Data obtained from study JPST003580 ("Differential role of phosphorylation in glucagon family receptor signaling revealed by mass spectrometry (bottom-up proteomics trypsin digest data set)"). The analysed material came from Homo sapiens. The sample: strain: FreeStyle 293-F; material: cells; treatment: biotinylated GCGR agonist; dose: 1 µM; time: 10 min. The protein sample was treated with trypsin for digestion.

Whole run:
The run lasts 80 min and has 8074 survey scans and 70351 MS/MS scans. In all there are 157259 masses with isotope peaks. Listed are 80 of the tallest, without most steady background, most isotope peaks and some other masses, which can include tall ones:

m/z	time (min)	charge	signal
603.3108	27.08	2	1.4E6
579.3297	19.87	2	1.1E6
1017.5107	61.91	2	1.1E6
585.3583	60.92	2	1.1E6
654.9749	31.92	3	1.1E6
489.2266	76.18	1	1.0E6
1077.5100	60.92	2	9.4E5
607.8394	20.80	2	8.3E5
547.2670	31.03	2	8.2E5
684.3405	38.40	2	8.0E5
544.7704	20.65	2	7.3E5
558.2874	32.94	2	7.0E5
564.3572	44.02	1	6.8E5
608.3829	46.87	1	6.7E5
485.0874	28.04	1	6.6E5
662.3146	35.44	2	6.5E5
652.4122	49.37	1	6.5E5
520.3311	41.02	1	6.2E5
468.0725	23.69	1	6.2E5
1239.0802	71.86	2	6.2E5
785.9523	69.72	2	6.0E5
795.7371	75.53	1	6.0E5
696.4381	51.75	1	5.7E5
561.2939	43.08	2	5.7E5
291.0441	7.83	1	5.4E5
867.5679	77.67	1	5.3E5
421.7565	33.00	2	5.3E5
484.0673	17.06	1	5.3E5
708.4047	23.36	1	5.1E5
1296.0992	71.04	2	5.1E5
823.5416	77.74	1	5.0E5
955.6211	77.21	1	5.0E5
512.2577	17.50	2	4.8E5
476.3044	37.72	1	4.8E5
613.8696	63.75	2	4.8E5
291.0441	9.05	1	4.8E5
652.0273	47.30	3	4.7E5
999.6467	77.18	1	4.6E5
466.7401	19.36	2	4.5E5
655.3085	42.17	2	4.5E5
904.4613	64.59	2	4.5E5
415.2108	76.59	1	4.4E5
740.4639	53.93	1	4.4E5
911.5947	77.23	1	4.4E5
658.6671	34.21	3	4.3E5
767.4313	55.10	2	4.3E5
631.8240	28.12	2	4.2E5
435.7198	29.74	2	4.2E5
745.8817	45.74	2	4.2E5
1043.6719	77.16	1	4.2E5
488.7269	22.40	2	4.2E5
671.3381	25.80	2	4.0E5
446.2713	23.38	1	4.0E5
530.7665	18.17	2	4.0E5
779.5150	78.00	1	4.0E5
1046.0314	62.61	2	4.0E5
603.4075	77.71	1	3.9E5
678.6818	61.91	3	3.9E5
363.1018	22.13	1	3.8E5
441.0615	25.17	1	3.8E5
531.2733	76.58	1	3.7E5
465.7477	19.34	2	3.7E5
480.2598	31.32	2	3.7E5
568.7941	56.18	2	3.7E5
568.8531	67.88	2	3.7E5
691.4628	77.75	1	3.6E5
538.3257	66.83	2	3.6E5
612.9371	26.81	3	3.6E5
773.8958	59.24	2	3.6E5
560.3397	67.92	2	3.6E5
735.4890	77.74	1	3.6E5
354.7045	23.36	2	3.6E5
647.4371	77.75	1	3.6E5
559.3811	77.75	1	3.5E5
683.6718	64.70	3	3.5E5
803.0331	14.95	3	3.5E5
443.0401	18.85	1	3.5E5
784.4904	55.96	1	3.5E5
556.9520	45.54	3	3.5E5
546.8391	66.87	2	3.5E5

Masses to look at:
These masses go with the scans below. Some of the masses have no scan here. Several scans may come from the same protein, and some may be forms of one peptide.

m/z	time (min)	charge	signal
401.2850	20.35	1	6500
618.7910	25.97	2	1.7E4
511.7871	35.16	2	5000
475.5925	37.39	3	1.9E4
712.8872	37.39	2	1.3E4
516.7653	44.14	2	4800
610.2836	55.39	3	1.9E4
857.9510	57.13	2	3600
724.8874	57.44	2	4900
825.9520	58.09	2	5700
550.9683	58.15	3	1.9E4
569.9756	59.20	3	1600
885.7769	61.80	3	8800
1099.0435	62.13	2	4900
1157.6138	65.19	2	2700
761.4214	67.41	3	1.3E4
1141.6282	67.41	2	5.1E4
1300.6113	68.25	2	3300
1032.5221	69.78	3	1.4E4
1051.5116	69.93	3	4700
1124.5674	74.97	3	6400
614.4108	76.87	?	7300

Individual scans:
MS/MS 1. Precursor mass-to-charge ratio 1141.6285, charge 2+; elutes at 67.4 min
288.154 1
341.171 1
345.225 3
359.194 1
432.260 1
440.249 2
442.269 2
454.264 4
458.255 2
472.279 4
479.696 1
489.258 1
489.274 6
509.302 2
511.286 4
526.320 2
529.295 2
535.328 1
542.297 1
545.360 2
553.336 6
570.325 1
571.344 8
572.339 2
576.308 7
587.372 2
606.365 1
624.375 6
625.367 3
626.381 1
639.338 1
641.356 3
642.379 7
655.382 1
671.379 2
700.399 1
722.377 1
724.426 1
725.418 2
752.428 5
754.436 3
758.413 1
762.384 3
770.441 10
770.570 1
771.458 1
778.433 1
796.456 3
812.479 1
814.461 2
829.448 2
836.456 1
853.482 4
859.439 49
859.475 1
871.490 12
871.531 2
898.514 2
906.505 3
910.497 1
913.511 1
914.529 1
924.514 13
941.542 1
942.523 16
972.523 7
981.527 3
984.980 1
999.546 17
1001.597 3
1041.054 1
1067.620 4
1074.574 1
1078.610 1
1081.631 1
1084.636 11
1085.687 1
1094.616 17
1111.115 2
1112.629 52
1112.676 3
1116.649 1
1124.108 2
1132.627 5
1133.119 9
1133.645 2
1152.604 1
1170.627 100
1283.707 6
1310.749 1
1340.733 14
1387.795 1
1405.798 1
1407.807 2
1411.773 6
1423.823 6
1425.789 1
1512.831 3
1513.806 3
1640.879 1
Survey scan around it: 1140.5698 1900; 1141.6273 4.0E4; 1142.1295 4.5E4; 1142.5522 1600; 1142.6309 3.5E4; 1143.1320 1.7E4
Proposed sequence: IASSIVAQTAGIPTLPWSGSGLR
Conf.: 99%
Alternatives: none
Peaks accounted for:
288.154 int(SSI)
345.225 y(3)
359.194 b(4)
432.260 y(4)
454.264 b(5)-H2O
472.279 b(5)
489.274 y(5)
553.336 b(6)-H2O
571.344 b(6)
576.308 y(6)
624.375 b(7)-H2O
642.379 b(7)
752.428 b(8)-H2O
762.384 y(7)
770.441 b(8)
853.482 b(9)-H2O
859.439 y(8)
871.490 b(9)
914.529 a(10)
924.514 b(10)-H2O
942.523 b(10)
972.523 y(9)
981.527 b(11)-H2O
999.546 b(11)
1041.054 y(21)-NH3²⁺
1084.636 a(12)
1094.616 b(12)-H2O
1112.629 b(12)
1132.627 precursor-H2O²⁺
1133.119 precursor-NH3²⁺
1152.604 y(11)-H2O
1170.627 y(11)
1283.707 y(12)
1310.749 b(14)
1340.733 y(13)
1405.798 b(15)-H2O
1411.773 y(14)
1423.823 b(15)
1512.831 y(15)
1640.879 y(16)

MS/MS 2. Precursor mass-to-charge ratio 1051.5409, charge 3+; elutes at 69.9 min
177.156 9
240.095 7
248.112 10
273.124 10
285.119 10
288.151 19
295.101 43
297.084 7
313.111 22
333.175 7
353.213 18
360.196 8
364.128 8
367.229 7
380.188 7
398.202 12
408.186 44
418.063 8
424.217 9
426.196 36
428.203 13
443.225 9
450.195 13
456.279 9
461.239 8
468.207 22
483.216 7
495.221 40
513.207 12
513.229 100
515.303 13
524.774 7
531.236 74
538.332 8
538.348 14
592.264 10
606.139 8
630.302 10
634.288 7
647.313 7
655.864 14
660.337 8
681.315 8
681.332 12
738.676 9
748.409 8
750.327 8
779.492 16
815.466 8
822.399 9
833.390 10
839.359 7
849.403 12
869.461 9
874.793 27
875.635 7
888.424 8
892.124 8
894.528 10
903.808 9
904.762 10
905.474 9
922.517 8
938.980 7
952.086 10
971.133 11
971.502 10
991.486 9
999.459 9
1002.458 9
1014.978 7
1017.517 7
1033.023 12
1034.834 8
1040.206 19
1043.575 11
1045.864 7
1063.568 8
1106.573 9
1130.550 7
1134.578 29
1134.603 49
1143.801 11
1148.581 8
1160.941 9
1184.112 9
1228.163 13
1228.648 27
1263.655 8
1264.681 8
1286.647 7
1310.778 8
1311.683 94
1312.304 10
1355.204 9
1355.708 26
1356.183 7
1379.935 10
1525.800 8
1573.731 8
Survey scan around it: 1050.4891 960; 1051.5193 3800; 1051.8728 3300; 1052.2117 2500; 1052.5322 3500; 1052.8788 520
Proposed sequence: (cam)-EGSLSPASVGSDTLSDLGISSLQDGLALHIR
Conf.: 35%
Alternatives: none
Peaks accounted for:
313.111 b(3)-H2O
426.196 b(4)-H2O
513.229 b(5)-H2O
531.236 b(5)
538.348 y(4)
681.315 b(7)-H2O
779.492 y(7)
894.528 y(8)
1045.864 precursor-NH3³⁺
1134.603 y(22)²⁺
1184.112 y(23)²⁺
1311.683 y(26)²⁺
1355.204 y(27)²⁺
1355.708 y(27)²⁺ isotope

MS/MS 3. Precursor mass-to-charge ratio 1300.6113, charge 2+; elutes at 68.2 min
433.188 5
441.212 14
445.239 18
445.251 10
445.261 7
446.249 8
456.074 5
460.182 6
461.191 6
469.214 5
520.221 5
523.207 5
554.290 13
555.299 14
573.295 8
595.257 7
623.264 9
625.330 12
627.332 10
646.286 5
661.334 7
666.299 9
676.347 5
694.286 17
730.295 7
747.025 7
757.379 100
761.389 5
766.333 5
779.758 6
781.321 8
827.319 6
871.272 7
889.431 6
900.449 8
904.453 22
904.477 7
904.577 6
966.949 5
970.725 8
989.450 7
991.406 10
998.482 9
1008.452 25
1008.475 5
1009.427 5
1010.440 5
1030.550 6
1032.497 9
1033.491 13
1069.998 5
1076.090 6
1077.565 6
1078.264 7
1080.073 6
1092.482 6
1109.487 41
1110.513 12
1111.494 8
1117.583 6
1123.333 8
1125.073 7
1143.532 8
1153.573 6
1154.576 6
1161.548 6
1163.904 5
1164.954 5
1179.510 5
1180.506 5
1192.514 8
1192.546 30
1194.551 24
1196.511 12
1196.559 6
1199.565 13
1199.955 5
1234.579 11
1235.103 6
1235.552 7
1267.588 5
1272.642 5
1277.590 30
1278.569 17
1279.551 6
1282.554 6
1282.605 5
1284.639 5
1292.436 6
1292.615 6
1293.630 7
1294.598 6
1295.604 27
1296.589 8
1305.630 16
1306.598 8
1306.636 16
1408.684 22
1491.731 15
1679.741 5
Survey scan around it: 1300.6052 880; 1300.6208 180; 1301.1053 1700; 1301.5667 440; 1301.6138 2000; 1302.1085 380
Proposed sequence: EMAQYASNITSVLC(cam)QFPSQQIAN
Conf.: 99%
Alternatives: none
Peaks accounted for:
441.212 int(PSQQ)
445.239 y(4)
460.182 b(4)
554.290 int(PSQQI)
573.295 y(5)
625.330 int(PSQQIA)
694.286 b(6)
757.379 y(7)
781.321 b(7)
904.453 y(8)
991.406 b(9)-NH3
1008.452 b(9)
1032.497 y(9)
1092.482 b(10)-NH3
1109.487 b(10)
1179.510 b(11)-NH3
1180.506 b(11)-NH3 isotope
1192.546 y(10)
1196.511 b(11)
1277.590 b(12)-H2O
1278.569 b(12)-NH3
1295.604 b(12)
1305.630 y(11)
1306.636 y(11) isotope
1408.684 b(13)
1491.731 y(13)
1679.741 b(15)-NH3

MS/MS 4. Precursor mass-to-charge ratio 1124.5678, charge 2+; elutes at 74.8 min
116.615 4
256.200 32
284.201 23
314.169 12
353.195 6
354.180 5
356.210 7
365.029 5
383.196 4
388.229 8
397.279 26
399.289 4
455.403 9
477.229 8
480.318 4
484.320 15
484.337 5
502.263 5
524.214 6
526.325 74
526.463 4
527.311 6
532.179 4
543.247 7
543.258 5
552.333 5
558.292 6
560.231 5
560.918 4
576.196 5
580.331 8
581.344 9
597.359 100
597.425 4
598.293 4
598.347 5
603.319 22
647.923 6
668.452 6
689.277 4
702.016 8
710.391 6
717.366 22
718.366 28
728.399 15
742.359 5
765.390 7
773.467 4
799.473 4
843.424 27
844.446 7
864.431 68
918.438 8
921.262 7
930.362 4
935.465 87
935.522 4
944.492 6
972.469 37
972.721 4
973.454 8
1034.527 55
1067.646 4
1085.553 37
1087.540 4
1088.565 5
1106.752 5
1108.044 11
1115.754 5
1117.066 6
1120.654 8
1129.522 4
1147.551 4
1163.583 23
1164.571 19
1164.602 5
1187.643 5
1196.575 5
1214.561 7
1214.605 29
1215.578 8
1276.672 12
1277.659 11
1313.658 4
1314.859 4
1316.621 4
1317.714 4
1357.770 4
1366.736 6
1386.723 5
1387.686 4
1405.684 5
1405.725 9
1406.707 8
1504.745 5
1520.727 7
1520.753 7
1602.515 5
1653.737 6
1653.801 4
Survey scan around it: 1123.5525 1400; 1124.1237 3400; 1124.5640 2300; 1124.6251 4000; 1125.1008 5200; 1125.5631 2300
Proposed sequence: (cam)-LLLEAMDELEVAFNNTNVR
Conf.: 75%
Alternatives: none
Peaks accounted for:
256.200 a(2)
284.201 b(2)
314.169 int(LEA)
388.229 y(3)
397.279 b(3)
526.325 b(4)
597.359 b(5)
603.319 y(5)
710.391 b(6)-H2O
717.366 y(6)
728.399 b(6)
843.424 b(7)
864.431 y(7)
918.438 y(8)-NH3
935.465 y(8)
972.469 b(8)
1034.527 y(9)
1085.553 b(9)
1163.583 y(10)
1196.575 b(10)-H2O
1214.605 b(10)
1276.672 y(11)
1313.658 b(11)
1387.686 y(12)-H2O
1405.725 y(12)
1520.727 y(13)

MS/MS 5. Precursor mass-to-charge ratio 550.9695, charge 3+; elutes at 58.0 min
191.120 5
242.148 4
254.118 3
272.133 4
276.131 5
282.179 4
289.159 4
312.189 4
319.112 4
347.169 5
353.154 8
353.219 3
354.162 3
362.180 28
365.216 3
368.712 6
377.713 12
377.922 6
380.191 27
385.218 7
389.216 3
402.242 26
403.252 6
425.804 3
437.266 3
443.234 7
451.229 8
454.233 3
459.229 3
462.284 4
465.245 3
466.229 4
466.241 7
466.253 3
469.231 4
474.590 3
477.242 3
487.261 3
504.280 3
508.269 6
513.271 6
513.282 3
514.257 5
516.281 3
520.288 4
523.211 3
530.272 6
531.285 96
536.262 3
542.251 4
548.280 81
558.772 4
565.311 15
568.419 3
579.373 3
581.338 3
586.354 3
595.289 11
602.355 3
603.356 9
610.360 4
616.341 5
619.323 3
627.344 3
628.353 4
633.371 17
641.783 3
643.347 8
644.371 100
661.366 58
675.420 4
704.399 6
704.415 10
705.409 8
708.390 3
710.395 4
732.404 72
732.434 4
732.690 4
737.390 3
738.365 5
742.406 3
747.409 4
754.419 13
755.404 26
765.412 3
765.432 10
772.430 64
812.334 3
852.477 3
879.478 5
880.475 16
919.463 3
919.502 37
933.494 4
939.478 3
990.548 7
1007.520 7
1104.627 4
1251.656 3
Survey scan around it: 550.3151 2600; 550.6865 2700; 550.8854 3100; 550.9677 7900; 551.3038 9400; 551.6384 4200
Proposed sequence: HLEPALAFQLELNR
Conf.: 99%
Alternatives: none
Peaks accounted for:
242.148 int(QL)
272.133 y(2)-NH3
276.131 int(FQ)
282.179 int(PAL)
289.159 y(2)
347.169 int(AFQ)
353.219 int(PALA)
362.180 b(3)-H2O
377.713 y(6)-H2O²⁺
380.191 b(3)
385.218 y(3)-NH3
389.216 int(FQL)
402.242 y(3)
459.229 b(4)-H2O
477.242 b(4)
487.261 y(8)-NH3²⁺
513.282 y(4)-H2O
514.257 y(4)-NH3
520.288 a(5)
530.272 b(5)-H2O
531.285 y(4)
548.280 b(5)
627.344 y(5)-NH3
633.371 a(6)
643.347 b(6)-H2O
644.371 y(5)
661.366 b(6)
732.404 b(7)
754.419 y(6)-H2O
755.404 y(6)-NH3
772.430 y(6)
879.478 b(8)
919.502 y(7)
990.548 y(8)
1007.520 b(9)

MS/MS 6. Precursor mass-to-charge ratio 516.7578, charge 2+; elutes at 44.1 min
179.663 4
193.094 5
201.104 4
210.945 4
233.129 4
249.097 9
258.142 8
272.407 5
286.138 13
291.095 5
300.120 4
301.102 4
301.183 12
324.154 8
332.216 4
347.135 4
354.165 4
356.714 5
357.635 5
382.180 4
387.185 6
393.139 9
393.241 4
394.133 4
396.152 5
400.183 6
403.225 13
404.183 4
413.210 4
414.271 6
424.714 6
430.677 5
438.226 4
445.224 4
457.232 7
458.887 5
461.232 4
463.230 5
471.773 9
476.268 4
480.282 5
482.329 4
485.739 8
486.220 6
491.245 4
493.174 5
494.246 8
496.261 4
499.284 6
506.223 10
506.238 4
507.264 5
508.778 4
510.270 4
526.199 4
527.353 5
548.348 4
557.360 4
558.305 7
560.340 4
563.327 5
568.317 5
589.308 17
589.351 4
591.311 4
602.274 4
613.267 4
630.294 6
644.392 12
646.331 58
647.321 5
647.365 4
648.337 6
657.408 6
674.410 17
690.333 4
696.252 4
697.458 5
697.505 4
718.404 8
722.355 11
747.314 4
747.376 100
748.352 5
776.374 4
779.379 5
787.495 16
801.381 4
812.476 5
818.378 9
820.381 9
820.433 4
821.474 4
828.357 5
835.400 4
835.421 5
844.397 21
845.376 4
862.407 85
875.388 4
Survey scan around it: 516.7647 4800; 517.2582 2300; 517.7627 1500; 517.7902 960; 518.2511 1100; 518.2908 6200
Proposed sequence: (cam)-IDTGWLDR
Conf.: 85%
Alternatives: none
Peaks accounted for:
258.142 a(2)
286.138 b(2)
387.185 b(3)
403.225 y(3)
589.308 y(4)
630.294 b(5)
646.331 y(5)
747.376 y(6)
844.397 y(7)-H2O
845.376 y(7)-NH3
862.407 y(7)

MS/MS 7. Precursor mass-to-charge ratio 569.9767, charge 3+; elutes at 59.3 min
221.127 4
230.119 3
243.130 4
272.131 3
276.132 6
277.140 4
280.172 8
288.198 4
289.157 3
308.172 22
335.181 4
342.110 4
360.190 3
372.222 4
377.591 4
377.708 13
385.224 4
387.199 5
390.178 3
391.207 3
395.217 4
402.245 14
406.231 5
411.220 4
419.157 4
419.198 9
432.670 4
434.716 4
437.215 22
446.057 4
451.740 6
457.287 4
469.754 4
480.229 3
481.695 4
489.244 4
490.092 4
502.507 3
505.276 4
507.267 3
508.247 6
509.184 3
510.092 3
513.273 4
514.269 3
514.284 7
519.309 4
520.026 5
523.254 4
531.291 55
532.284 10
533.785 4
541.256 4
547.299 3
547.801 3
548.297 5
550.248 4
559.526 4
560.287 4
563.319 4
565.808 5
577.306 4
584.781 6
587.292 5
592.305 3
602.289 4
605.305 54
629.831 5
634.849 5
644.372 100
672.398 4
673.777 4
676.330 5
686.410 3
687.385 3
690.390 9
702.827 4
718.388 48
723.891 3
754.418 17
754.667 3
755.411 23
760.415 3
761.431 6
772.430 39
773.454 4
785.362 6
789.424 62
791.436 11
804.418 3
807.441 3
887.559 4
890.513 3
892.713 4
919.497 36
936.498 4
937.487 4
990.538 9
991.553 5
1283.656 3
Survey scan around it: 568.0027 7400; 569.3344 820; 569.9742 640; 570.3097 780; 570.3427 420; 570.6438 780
Compared with scan 5, this peptide measures about 57.02 Da heavier. Recurring here: that scan's y(3), y(4), y(5), y(6), y(7) and y(8). Moved by the same mass: scan 5's b(3) to 437.215, b(5) to 605.305, b(6) to 718.388, b(7) to 789.424, b(8) to 936.498.
Proposed sequence: (cam)-HLEPALAFQLELNR
Conf.: 50%
Alternatives: H(cam)LEPALAFQLELNR (confidence 20%)
Peaks accounted for (top candidate):
272.131 y(2)-NH3
276.132 int(FQ)
280.172 a(2)
308.172 b(2)
385.224 y(3)-NH3
395.217 b(7)²⁺
402.245 y(3)
419.198 b(3)-H2O
437.215 b(3)
451.740 y(7)-NH3²⁺
513.273 y(4)-H2O
514.269 y(4)-NH3
531.291 y(4)
577.306 a(5)
587.292 b(5)-H2O
605.305 b(5)
644.372 y(5)
690.390 a(6)
718.388 b(6)
754.418 y(6)-H2O
755.411 y(6)-NH3
761.431 a(7)
772.430 y(6)
789.424 b(7)
919.497 y(7)
936.498 b(8)
990.538 y(8)

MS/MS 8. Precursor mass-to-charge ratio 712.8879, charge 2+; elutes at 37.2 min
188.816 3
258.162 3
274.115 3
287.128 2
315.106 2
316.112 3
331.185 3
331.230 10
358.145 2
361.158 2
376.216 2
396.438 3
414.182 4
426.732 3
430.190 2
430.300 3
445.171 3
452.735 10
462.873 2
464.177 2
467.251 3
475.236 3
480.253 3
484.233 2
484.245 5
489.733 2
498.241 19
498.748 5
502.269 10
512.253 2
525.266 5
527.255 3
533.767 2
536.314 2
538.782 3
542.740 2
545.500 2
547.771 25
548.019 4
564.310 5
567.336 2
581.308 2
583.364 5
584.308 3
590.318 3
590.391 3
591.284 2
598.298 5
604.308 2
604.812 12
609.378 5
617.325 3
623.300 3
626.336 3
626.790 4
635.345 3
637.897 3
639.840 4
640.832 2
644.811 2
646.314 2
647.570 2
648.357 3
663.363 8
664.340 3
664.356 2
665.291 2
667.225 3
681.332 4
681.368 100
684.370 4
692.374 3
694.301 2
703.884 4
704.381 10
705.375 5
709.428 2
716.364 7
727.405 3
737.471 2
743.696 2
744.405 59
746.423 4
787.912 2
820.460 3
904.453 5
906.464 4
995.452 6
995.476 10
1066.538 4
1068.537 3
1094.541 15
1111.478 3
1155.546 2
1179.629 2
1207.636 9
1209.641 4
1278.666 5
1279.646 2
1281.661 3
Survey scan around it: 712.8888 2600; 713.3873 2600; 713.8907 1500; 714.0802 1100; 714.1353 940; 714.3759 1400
Proposed sequence: RPGAALDPGC(cam)VLAK
Conf.: 90%
Alternatives: none
Peaks accounted for:
331.230 y(3)
414.182 int(PGC(cam)V)
430.300 y(4)
489.733 b(10)-NH3²⁺
498.241 b(10)²⁺
525.266 int(PGAALD)
547.771 b(11)²⁺
598.298 int(PGC(cam)VLA)
604.308 b(12)²⁺
626.336 y(13)-NH3²⁺
639.840 b(13)²⁺
663.363 b(7)-H2O
664.340 b(7)-NH3
681.368 b(7)
703.884 precursor-H2O²⁺
704.381 precursor-NH3²⁺
744.405 y(7)
995.476 b(10)
1094.541 b(11)
1179.629 a(12)
1207.636 b(12)
1278.666 b(13)

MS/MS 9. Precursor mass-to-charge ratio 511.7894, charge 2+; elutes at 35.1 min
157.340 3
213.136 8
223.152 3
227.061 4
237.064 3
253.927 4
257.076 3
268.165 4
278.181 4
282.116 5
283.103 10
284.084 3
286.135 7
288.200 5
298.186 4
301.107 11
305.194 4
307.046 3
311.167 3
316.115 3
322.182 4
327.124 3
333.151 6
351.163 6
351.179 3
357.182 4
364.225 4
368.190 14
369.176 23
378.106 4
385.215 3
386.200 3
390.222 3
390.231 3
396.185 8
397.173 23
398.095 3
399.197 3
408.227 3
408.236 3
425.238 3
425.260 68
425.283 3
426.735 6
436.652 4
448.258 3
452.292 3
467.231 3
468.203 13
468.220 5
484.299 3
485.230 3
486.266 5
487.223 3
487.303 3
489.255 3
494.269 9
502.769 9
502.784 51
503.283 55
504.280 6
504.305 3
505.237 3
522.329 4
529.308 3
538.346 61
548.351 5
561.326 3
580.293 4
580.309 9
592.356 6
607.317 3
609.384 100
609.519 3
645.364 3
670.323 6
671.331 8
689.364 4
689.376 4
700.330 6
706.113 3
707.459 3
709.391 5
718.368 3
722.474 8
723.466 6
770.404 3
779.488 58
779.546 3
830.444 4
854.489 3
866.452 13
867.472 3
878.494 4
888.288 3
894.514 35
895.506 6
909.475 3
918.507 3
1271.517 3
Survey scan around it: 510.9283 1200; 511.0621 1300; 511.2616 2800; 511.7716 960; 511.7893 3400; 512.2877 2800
Proposed sequence: QDGLALHIR
Conf.: 99%
Alternatives: none
Peaks accounted for:
283.103 b(3)-H2O
284.084 b(3)-NH3
288.200 y(2)
305.194 y(5)²⁺
368.190 b(7)²⁺
396.185 b(4)-H2O
397.173 b(4)-NH3
408.236 y(3)-NH3
425.260 y(3)
467.231 b(5)-H2O
468.203 b(5)-NH3
485.230 b(5)
502.784 precursor-H2O²⁺
503.283 precursor-NH3²⁺
538.346 y(4)
580.309 b(6)-H2O
592.356 y(5)-NH3
609.384 y(5)
722.474 y(6)
779.488 y(7)
830.444 b(8)-H2O
894.514 y(8)

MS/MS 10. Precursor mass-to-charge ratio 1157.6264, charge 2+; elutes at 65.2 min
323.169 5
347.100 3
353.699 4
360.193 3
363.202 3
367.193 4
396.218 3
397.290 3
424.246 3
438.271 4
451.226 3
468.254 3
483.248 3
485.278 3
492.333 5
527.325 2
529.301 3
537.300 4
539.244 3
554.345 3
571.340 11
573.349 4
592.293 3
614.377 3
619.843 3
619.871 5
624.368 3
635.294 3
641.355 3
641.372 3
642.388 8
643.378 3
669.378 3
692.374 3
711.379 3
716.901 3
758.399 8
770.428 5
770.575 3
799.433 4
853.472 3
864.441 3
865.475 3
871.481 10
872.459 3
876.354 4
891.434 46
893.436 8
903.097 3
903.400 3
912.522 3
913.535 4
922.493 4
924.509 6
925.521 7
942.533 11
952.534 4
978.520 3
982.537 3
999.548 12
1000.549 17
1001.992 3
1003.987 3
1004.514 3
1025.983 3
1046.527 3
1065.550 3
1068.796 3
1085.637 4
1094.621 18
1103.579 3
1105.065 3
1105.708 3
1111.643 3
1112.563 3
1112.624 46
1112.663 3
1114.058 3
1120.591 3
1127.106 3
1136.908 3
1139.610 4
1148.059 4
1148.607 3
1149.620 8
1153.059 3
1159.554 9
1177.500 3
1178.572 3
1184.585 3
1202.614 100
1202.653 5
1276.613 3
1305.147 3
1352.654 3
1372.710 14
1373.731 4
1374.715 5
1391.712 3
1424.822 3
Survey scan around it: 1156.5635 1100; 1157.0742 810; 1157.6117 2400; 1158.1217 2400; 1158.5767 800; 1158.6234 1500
Relative to scan 1, the neutral mass is about 32.00 Da heavier. The peaks in common include scan 1's b(6), b(7), b(8), b(9), b(10), b(11) and b(12). Moved by the same mass: scan 1's y(8) to 891.434, y(9) to 1004.514, y(11) to 1202.614, y(13) to 1372.710.
Proposed sequence: IASSIVAQTAGIPTLPW(diox)SGSGLR
Conf.: 80%
Alternatives: none
Peaks accounted for:
571.340 b(6)
624.368 b(7)-H2O
642.388 b(7)
770.428 b(8)
853.472 b(9)-H2O
871.481 b(9)
872.459 y(17)²⁺
891.434 y(8)
924.509 b(10)-H2O
942.533 b(10)
978.520 y(19)²⁺
982.537 b(11)-NH3
999.548 b(11)
1004.514 y(9)
1065.550 y(21)²⁺
1094.621 b(12)-H2O
1112.624 b(12)
1148.607 precursor-H2O²⁺
1184.585 y(11)-H2O
1202.614 y(11)
1372.710 y(13)

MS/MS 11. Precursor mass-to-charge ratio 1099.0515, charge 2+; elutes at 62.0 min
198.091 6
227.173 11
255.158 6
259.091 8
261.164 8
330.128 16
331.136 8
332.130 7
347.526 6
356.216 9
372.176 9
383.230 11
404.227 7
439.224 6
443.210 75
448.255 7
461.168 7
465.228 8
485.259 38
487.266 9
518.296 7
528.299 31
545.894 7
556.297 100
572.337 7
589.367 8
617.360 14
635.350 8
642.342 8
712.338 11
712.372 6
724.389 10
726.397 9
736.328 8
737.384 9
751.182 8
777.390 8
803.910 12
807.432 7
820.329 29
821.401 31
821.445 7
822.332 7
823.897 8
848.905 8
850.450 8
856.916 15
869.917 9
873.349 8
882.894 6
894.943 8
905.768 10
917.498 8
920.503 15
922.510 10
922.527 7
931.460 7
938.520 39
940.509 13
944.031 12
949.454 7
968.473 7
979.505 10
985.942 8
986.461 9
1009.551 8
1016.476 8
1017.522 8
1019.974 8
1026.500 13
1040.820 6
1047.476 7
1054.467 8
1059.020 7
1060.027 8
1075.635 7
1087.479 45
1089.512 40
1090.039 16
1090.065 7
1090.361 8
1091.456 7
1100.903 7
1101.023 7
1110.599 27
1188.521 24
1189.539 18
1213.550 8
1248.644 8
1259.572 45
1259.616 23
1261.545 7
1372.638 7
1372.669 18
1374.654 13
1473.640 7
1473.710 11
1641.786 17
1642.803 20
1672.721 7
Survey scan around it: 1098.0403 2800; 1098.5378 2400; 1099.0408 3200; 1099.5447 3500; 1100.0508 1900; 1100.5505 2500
Proposed sequence: IIEEAPATIATPAVFEHMEQ
Conf.: 99%
Alternatives: none
Peaks accounted for:
227.173 b(2)
259.091 y(2)-NH3
330.128 int(EEA)
356.216 b(3)
372.176 int(IEE)
383.230 int(PATI)
443.210 int(IEEA)
485.259 b(4)
528.299 a(5)
556.297 b(5)
635.350 b(6)-H2O
724.389 b(7)
807.432 b(8)-H2O
820.329 y(6)
821.401 y(15)²⁺
856.916 y(16)²⁺
920.503 b(9)-H2O
938.520 b(9)
1009.551 b(10)
1087.479 y(9)
1090.039 precursor-H2O²⁺
1110.599 b(11)
1188.521 y(10)
1259.572 y(11)
1372.669 y(12)
1473.710 y(13)
1641.786 y(15)
1642.803 y(15) isotope

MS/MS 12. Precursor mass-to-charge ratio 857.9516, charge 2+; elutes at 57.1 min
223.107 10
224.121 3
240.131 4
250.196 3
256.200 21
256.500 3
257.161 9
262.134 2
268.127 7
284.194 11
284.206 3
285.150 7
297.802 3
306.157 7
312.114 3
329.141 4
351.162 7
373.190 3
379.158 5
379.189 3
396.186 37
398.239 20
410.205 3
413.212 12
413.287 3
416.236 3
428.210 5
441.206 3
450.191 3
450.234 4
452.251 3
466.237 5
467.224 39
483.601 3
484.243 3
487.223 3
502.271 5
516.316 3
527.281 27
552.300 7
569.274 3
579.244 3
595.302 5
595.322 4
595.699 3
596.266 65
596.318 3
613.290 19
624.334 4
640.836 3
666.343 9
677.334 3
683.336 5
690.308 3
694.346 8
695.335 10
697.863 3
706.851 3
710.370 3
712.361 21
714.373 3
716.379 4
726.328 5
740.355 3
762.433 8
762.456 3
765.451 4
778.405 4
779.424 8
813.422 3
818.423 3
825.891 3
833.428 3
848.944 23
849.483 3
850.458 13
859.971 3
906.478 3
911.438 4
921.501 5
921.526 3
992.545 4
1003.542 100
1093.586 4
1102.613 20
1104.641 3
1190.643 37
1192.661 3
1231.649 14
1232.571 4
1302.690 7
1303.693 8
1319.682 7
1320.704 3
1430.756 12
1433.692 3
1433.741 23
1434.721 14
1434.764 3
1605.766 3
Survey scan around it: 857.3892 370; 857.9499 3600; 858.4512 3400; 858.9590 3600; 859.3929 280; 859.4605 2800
Proposed sequence: no peptide assigned

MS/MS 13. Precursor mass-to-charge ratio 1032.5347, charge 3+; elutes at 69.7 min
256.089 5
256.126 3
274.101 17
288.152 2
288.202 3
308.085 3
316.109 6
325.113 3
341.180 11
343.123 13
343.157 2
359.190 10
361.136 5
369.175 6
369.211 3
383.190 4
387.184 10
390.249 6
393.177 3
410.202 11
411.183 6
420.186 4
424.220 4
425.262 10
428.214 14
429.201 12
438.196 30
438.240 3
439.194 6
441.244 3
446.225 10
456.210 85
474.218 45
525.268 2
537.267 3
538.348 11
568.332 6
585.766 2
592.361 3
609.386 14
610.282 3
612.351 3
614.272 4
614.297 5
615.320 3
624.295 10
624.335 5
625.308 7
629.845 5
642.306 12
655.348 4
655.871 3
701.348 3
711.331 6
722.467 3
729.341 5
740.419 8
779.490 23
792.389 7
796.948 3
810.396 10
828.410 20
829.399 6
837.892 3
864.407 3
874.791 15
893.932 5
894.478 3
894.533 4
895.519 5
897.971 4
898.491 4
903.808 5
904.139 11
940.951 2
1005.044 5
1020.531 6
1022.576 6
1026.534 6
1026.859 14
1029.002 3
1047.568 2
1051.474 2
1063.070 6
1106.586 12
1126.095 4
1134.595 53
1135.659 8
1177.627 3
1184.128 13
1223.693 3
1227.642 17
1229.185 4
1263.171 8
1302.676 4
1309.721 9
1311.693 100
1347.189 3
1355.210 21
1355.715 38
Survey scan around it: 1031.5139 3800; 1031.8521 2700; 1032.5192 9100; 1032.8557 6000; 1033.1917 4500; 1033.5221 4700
Compared with scan 9, this peptide measures about 2073.02 Da heavier. Recurring here: that scan's y(2), y(3), y(4), y(5), y(6) and y(7).
Proposed sequence: EGSLSPASVGSDTLSDLGISSLQDGLALHIR
Conf.: 99%
Alternatives: none
Peaks accounted for:
256.089 b(3)-H2O
274.101 b(3)
288.202 y(2)
359.190 a(4)
361.136 int(GSDT)
369.175 b(4)-H2O
369.211 int(LSPA)
387.184 b(4)
390.249 y(7)²⁺
425.262 y(3)
446.225 a(5)
456.210 b(5)-H2O
474.218 b(5)
538.348 y(4)
568.332 y(10)²⁺
592.361 y(5)-NH3
609.386 y(5)
624.295 b(7)-H2O
642.306 b(7)
701.348 a(8)
711.331 b(8)-H2O
722.467 y(6)
729.341 b(8)
740.419 y(14)²⁺
779.490 y(7)
796.948 y(15)²⁺
810.396 b(9)-H2O
828.410 b(9)
1005.044 y(19)²⁺
1022.576 y(9)
1026.534 precursor-H2O³⁺
1026.859 precursor-NH3³⁺
1126.095 y(22)-NH3²⁺
1134.595 y(22)²⁺
1135.659 y(10)
1184.128 y(23)²⁺
1227.642 y(24)²⁺
1263.171 y(25)²⁺
1302.676 y(26)-H2O²⁺
1309.721 y(12)
1311.693 y(26)²⁺
1355.210 y(27)²⁺
1355.715 y(27)²⁺ isotope

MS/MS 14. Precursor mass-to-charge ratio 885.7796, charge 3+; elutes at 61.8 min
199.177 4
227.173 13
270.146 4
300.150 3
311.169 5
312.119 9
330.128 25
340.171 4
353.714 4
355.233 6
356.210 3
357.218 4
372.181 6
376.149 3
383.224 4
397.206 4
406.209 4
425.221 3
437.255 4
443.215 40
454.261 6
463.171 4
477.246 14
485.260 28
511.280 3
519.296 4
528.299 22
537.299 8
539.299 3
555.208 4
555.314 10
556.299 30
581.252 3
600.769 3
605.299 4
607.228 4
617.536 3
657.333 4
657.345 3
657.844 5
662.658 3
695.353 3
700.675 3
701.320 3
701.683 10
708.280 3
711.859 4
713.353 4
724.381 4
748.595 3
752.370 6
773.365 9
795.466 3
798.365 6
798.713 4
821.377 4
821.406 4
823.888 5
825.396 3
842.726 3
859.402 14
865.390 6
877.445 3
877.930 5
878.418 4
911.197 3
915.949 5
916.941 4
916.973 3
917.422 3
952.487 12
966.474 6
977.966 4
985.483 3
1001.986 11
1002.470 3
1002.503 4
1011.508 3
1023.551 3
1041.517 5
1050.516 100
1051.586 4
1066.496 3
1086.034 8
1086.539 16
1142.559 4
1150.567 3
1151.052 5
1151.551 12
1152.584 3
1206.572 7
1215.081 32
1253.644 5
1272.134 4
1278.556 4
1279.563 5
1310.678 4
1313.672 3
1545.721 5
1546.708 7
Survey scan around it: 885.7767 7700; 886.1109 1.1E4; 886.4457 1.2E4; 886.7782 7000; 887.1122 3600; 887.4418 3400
Against scan 11, the neutral mass is about 458.23 Da heavier. The peaks in common include scan 11's b(2), b(4), b(5) and b(7). Shifted by that mass, divided by the ion's charge: that scan's y(6) to 1278.556 (y(10) here), y(9) to 1545.721 (y(13) here), y(15)²⁺ to 1050.516 (y(19)²⁺ here), y(16)²⁺ to 1086.034 (y(20)²⁺ here).
Proposed sequence: IIEEAPATIATPAVFEHMEQC(cam)AVK
Conf.: 99%
Alternatives: none
Peaks accounted for:
199.177 a(2)
227.173 b(2)
270.146 int(PAT)
312.119 int(EEA-H2O)
330.128 int(EEA)
443.215 int(IEEA)
477.246 y(4)
485.260 b(4)
528.299 a(5)
555.314 int(PATIAT)
556.299 b(5)
605.299 y(5)
724.381 b(7)
773.365 y(13)²⁺
823.888 y(14)²⁺
859.402 y(15)²⁺
865.390 y(7)
915.949 y(16)²⁺
952.487 b(18)-H2O²⁺
966.474 y(17)²⁺
1001.986 y(18)²⁺
1041.517 y(19)-H2O²⁺
1050.516 y(19)²⁺
1086.034 y(20)²⁺
1086.539 y(20)²⁺ isotope
1150.567 y(21)²⁺
1206.572 y(22)-NH3²⁺
1215.081 y(22)²⁺
1278.556 y(10)
1279.563 y(10) isotope
1545.721 y(13)

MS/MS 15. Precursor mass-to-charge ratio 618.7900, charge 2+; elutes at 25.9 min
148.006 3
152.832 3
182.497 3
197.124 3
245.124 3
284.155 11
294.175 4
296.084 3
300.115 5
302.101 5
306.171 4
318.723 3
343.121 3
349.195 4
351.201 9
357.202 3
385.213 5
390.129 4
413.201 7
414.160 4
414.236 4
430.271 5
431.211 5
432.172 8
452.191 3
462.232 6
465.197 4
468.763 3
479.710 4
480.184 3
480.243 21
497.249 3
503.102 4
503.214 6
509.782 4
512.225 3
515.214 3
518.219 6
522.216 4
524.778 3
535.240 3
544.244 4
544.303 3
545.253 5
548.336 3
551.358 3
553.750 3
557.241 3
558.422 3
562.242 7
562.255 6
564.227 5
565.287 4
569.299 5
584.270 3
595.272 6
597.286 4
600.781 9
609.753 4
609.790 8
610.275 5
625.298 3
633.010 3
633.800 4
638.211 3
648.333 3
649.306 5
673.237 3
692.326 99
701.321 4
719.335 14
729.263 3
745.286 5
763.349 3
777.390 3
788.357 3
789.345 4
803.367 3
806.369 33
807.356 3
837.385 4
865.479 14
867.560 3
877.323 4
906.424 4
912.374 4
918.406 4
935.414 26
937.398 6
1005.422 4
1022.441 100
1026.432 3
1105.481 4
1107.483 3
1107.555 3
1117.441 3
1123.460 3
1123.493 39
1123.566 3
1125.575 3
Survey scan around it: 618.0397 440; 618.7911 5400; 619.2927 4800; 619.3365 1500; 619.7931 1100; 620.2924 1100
Proposed sequence: ITSENPDEGFK
Conf.: 99%
Alternatives: none
Peaks accounted for:
284.155 b(3)-H2O
302.101 int(DEG)
351.201 y(3)
413.201 b(4)-H2O
431.211 b(4)
432.172 int(TSEN)
462.232 y(4)-H2O
480.243 y(4)
503.214 y(9)-NH3²⁺
545.253 b(5)
562.255 y(10)²⁺
595.272 y(5)
609.790 precursor-H2O²⁺
610.275 precursor-NH3²⁺
692.326 y(6)
788.357 y(7)-H2O
789.345 y(7)-NH3
806.369 y(7)
935.414 y(8)
1005.422 y(9)-NH3
1022.441 y(9)
1105.481 y(10)-H2O
1123.493 y(10)

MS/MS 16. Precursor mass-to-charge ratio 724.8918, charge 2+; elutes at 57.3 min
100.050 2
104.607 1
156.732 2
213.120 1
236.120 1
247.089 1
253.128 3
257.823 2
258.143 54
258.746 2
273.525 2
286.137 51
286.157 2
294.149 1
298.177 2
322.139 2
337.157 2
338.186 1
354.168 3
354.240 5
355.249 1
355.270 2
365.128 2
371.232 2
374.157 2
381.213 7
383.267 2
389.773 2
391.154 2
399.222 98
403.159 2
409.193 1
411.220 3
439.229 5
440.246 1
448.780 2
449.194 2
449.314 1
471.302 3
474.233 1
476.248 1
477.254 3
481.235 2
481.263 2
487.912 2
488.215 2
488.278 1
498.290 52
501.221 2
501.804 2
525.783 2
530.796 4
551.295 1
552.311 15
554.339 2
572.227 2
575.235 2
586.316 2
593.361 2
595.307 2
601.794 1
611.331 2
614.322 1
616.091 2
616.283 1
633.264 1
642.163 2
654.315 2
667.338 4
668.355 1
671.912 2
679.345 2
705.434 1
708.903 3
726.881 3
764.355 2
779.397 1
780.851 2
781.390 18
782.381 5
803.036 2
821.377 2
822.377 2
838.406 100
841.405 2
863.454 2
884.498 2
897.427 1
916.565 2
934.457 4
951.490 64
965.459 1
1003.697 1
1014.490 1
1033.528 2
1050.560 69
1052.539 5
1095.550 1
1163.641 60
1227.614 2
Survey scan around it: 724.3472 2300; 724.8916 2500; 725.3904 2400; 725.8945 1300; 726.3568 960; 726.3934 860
Proposed sequence: (cam)-DIIVIGNDITYR
Conf.: 55%
Alternatives: D(cam)IIVIGNDITYR (confidence 10%)
Peaks accounted for (top candidate):
258.143 a(2)
286.137 b(2)
338.186 y(2)
371.232 a(3)
381.213 b(3)-H2O
383.267 int(IVIG)
399.222 b(3)
439.229 y(3)
476.248 y(8)²⁺
498.290 b(4)
525.783 y(9)²⁺
552.311 y(4)
593.361 b(5)-H2O
667.338 y(5)
764.355 y(6)-NH3
781.390 y(6)
821.377 y(7)-NH3
838.406 y(7)
934.457 y(8)-NH3
951.490 y(8)
1033.528 y(9)-NH3
1050.560 y(9)
1163.641 y(10)

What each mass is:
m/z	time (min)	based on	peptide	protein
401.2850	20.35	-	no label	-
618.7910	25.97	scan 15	ITSENPDEGFK	ACACA (or a close relative)
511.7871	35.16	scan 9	QDGLALHIR	ACACA
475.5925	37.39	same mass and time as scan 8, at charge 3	RPGAALDPGC(cam)VLAK	ACACA
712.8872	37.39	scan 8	RPGAALDPGC(cam)VLAK	ACACA
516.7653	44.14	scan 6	(cam)-IDTGWLDR	ACACA
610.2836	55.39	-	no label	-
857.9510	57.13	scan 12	no label	-
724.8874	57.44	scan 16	(cam)-DIIVIGNDITYR (uncertain)	ACACA, if the peptide is right
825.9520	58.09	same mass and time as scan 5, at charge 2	HLEPALAFQLELNR	ACACA (or a close relative)
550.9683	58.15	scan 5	HLEPALAFQLELNR	ACACA (or a close relative)
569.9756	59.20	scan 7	(cam)-HLEPALAFQLELNR (uncertain)	ACACA (or a close relative), if the peptide is right
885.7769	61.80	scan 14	IIEEAPATIATPAVFEHMEQC(cam)AVK	ACACA
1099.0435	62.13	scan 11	IIEEAPATIATPAVFEHMEQ	ACACA
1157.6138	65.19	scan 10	IASSIVAQTAGIPTLPW(diox)SGSGLR (uncertain)	ACACA, if the peptide is right
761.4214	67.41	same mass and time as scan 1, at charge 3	IASSIVAQTAGIPTLPWSGSGLR	ACACA
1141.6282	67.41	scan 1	IASSIVAQTAGIPTLPWSGSGLR	ACACA
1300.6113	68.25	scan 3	EMAQYASNITSVLC(cam)QFPSQQIAN	ACACA
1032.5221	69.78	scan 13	EGSLSPASVGSDTLSDLGISSLQDGLALHIR	ACACA
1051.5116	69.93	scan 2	(cam)-EGSLSPASVGSDTLSDLGISSLQDGLALHIR (only a guess)	ACACA, if the peptide is right
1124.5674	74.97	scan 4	(cam)-LLLEAMDELEVAFNNTNVR (uncertain)	ACACA, if the peptide is right
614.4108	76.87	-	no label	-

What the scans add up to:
- Scans 1, 3, 5, 6, 8, 9, 11, 13, 14 and 15: 10 peptides of Acetyl-CoA carboxylase 1 (ACACA, Q13085). These scans cover residues 46-76, 244-266, 387-410, 510-520, 608-615, 804-817, 921-943 and 1372-1385 of its 2346 residues. 2 of the peptides could also come from a close relative. Scans 2, 4, 7, 10 and 16 may belong here too.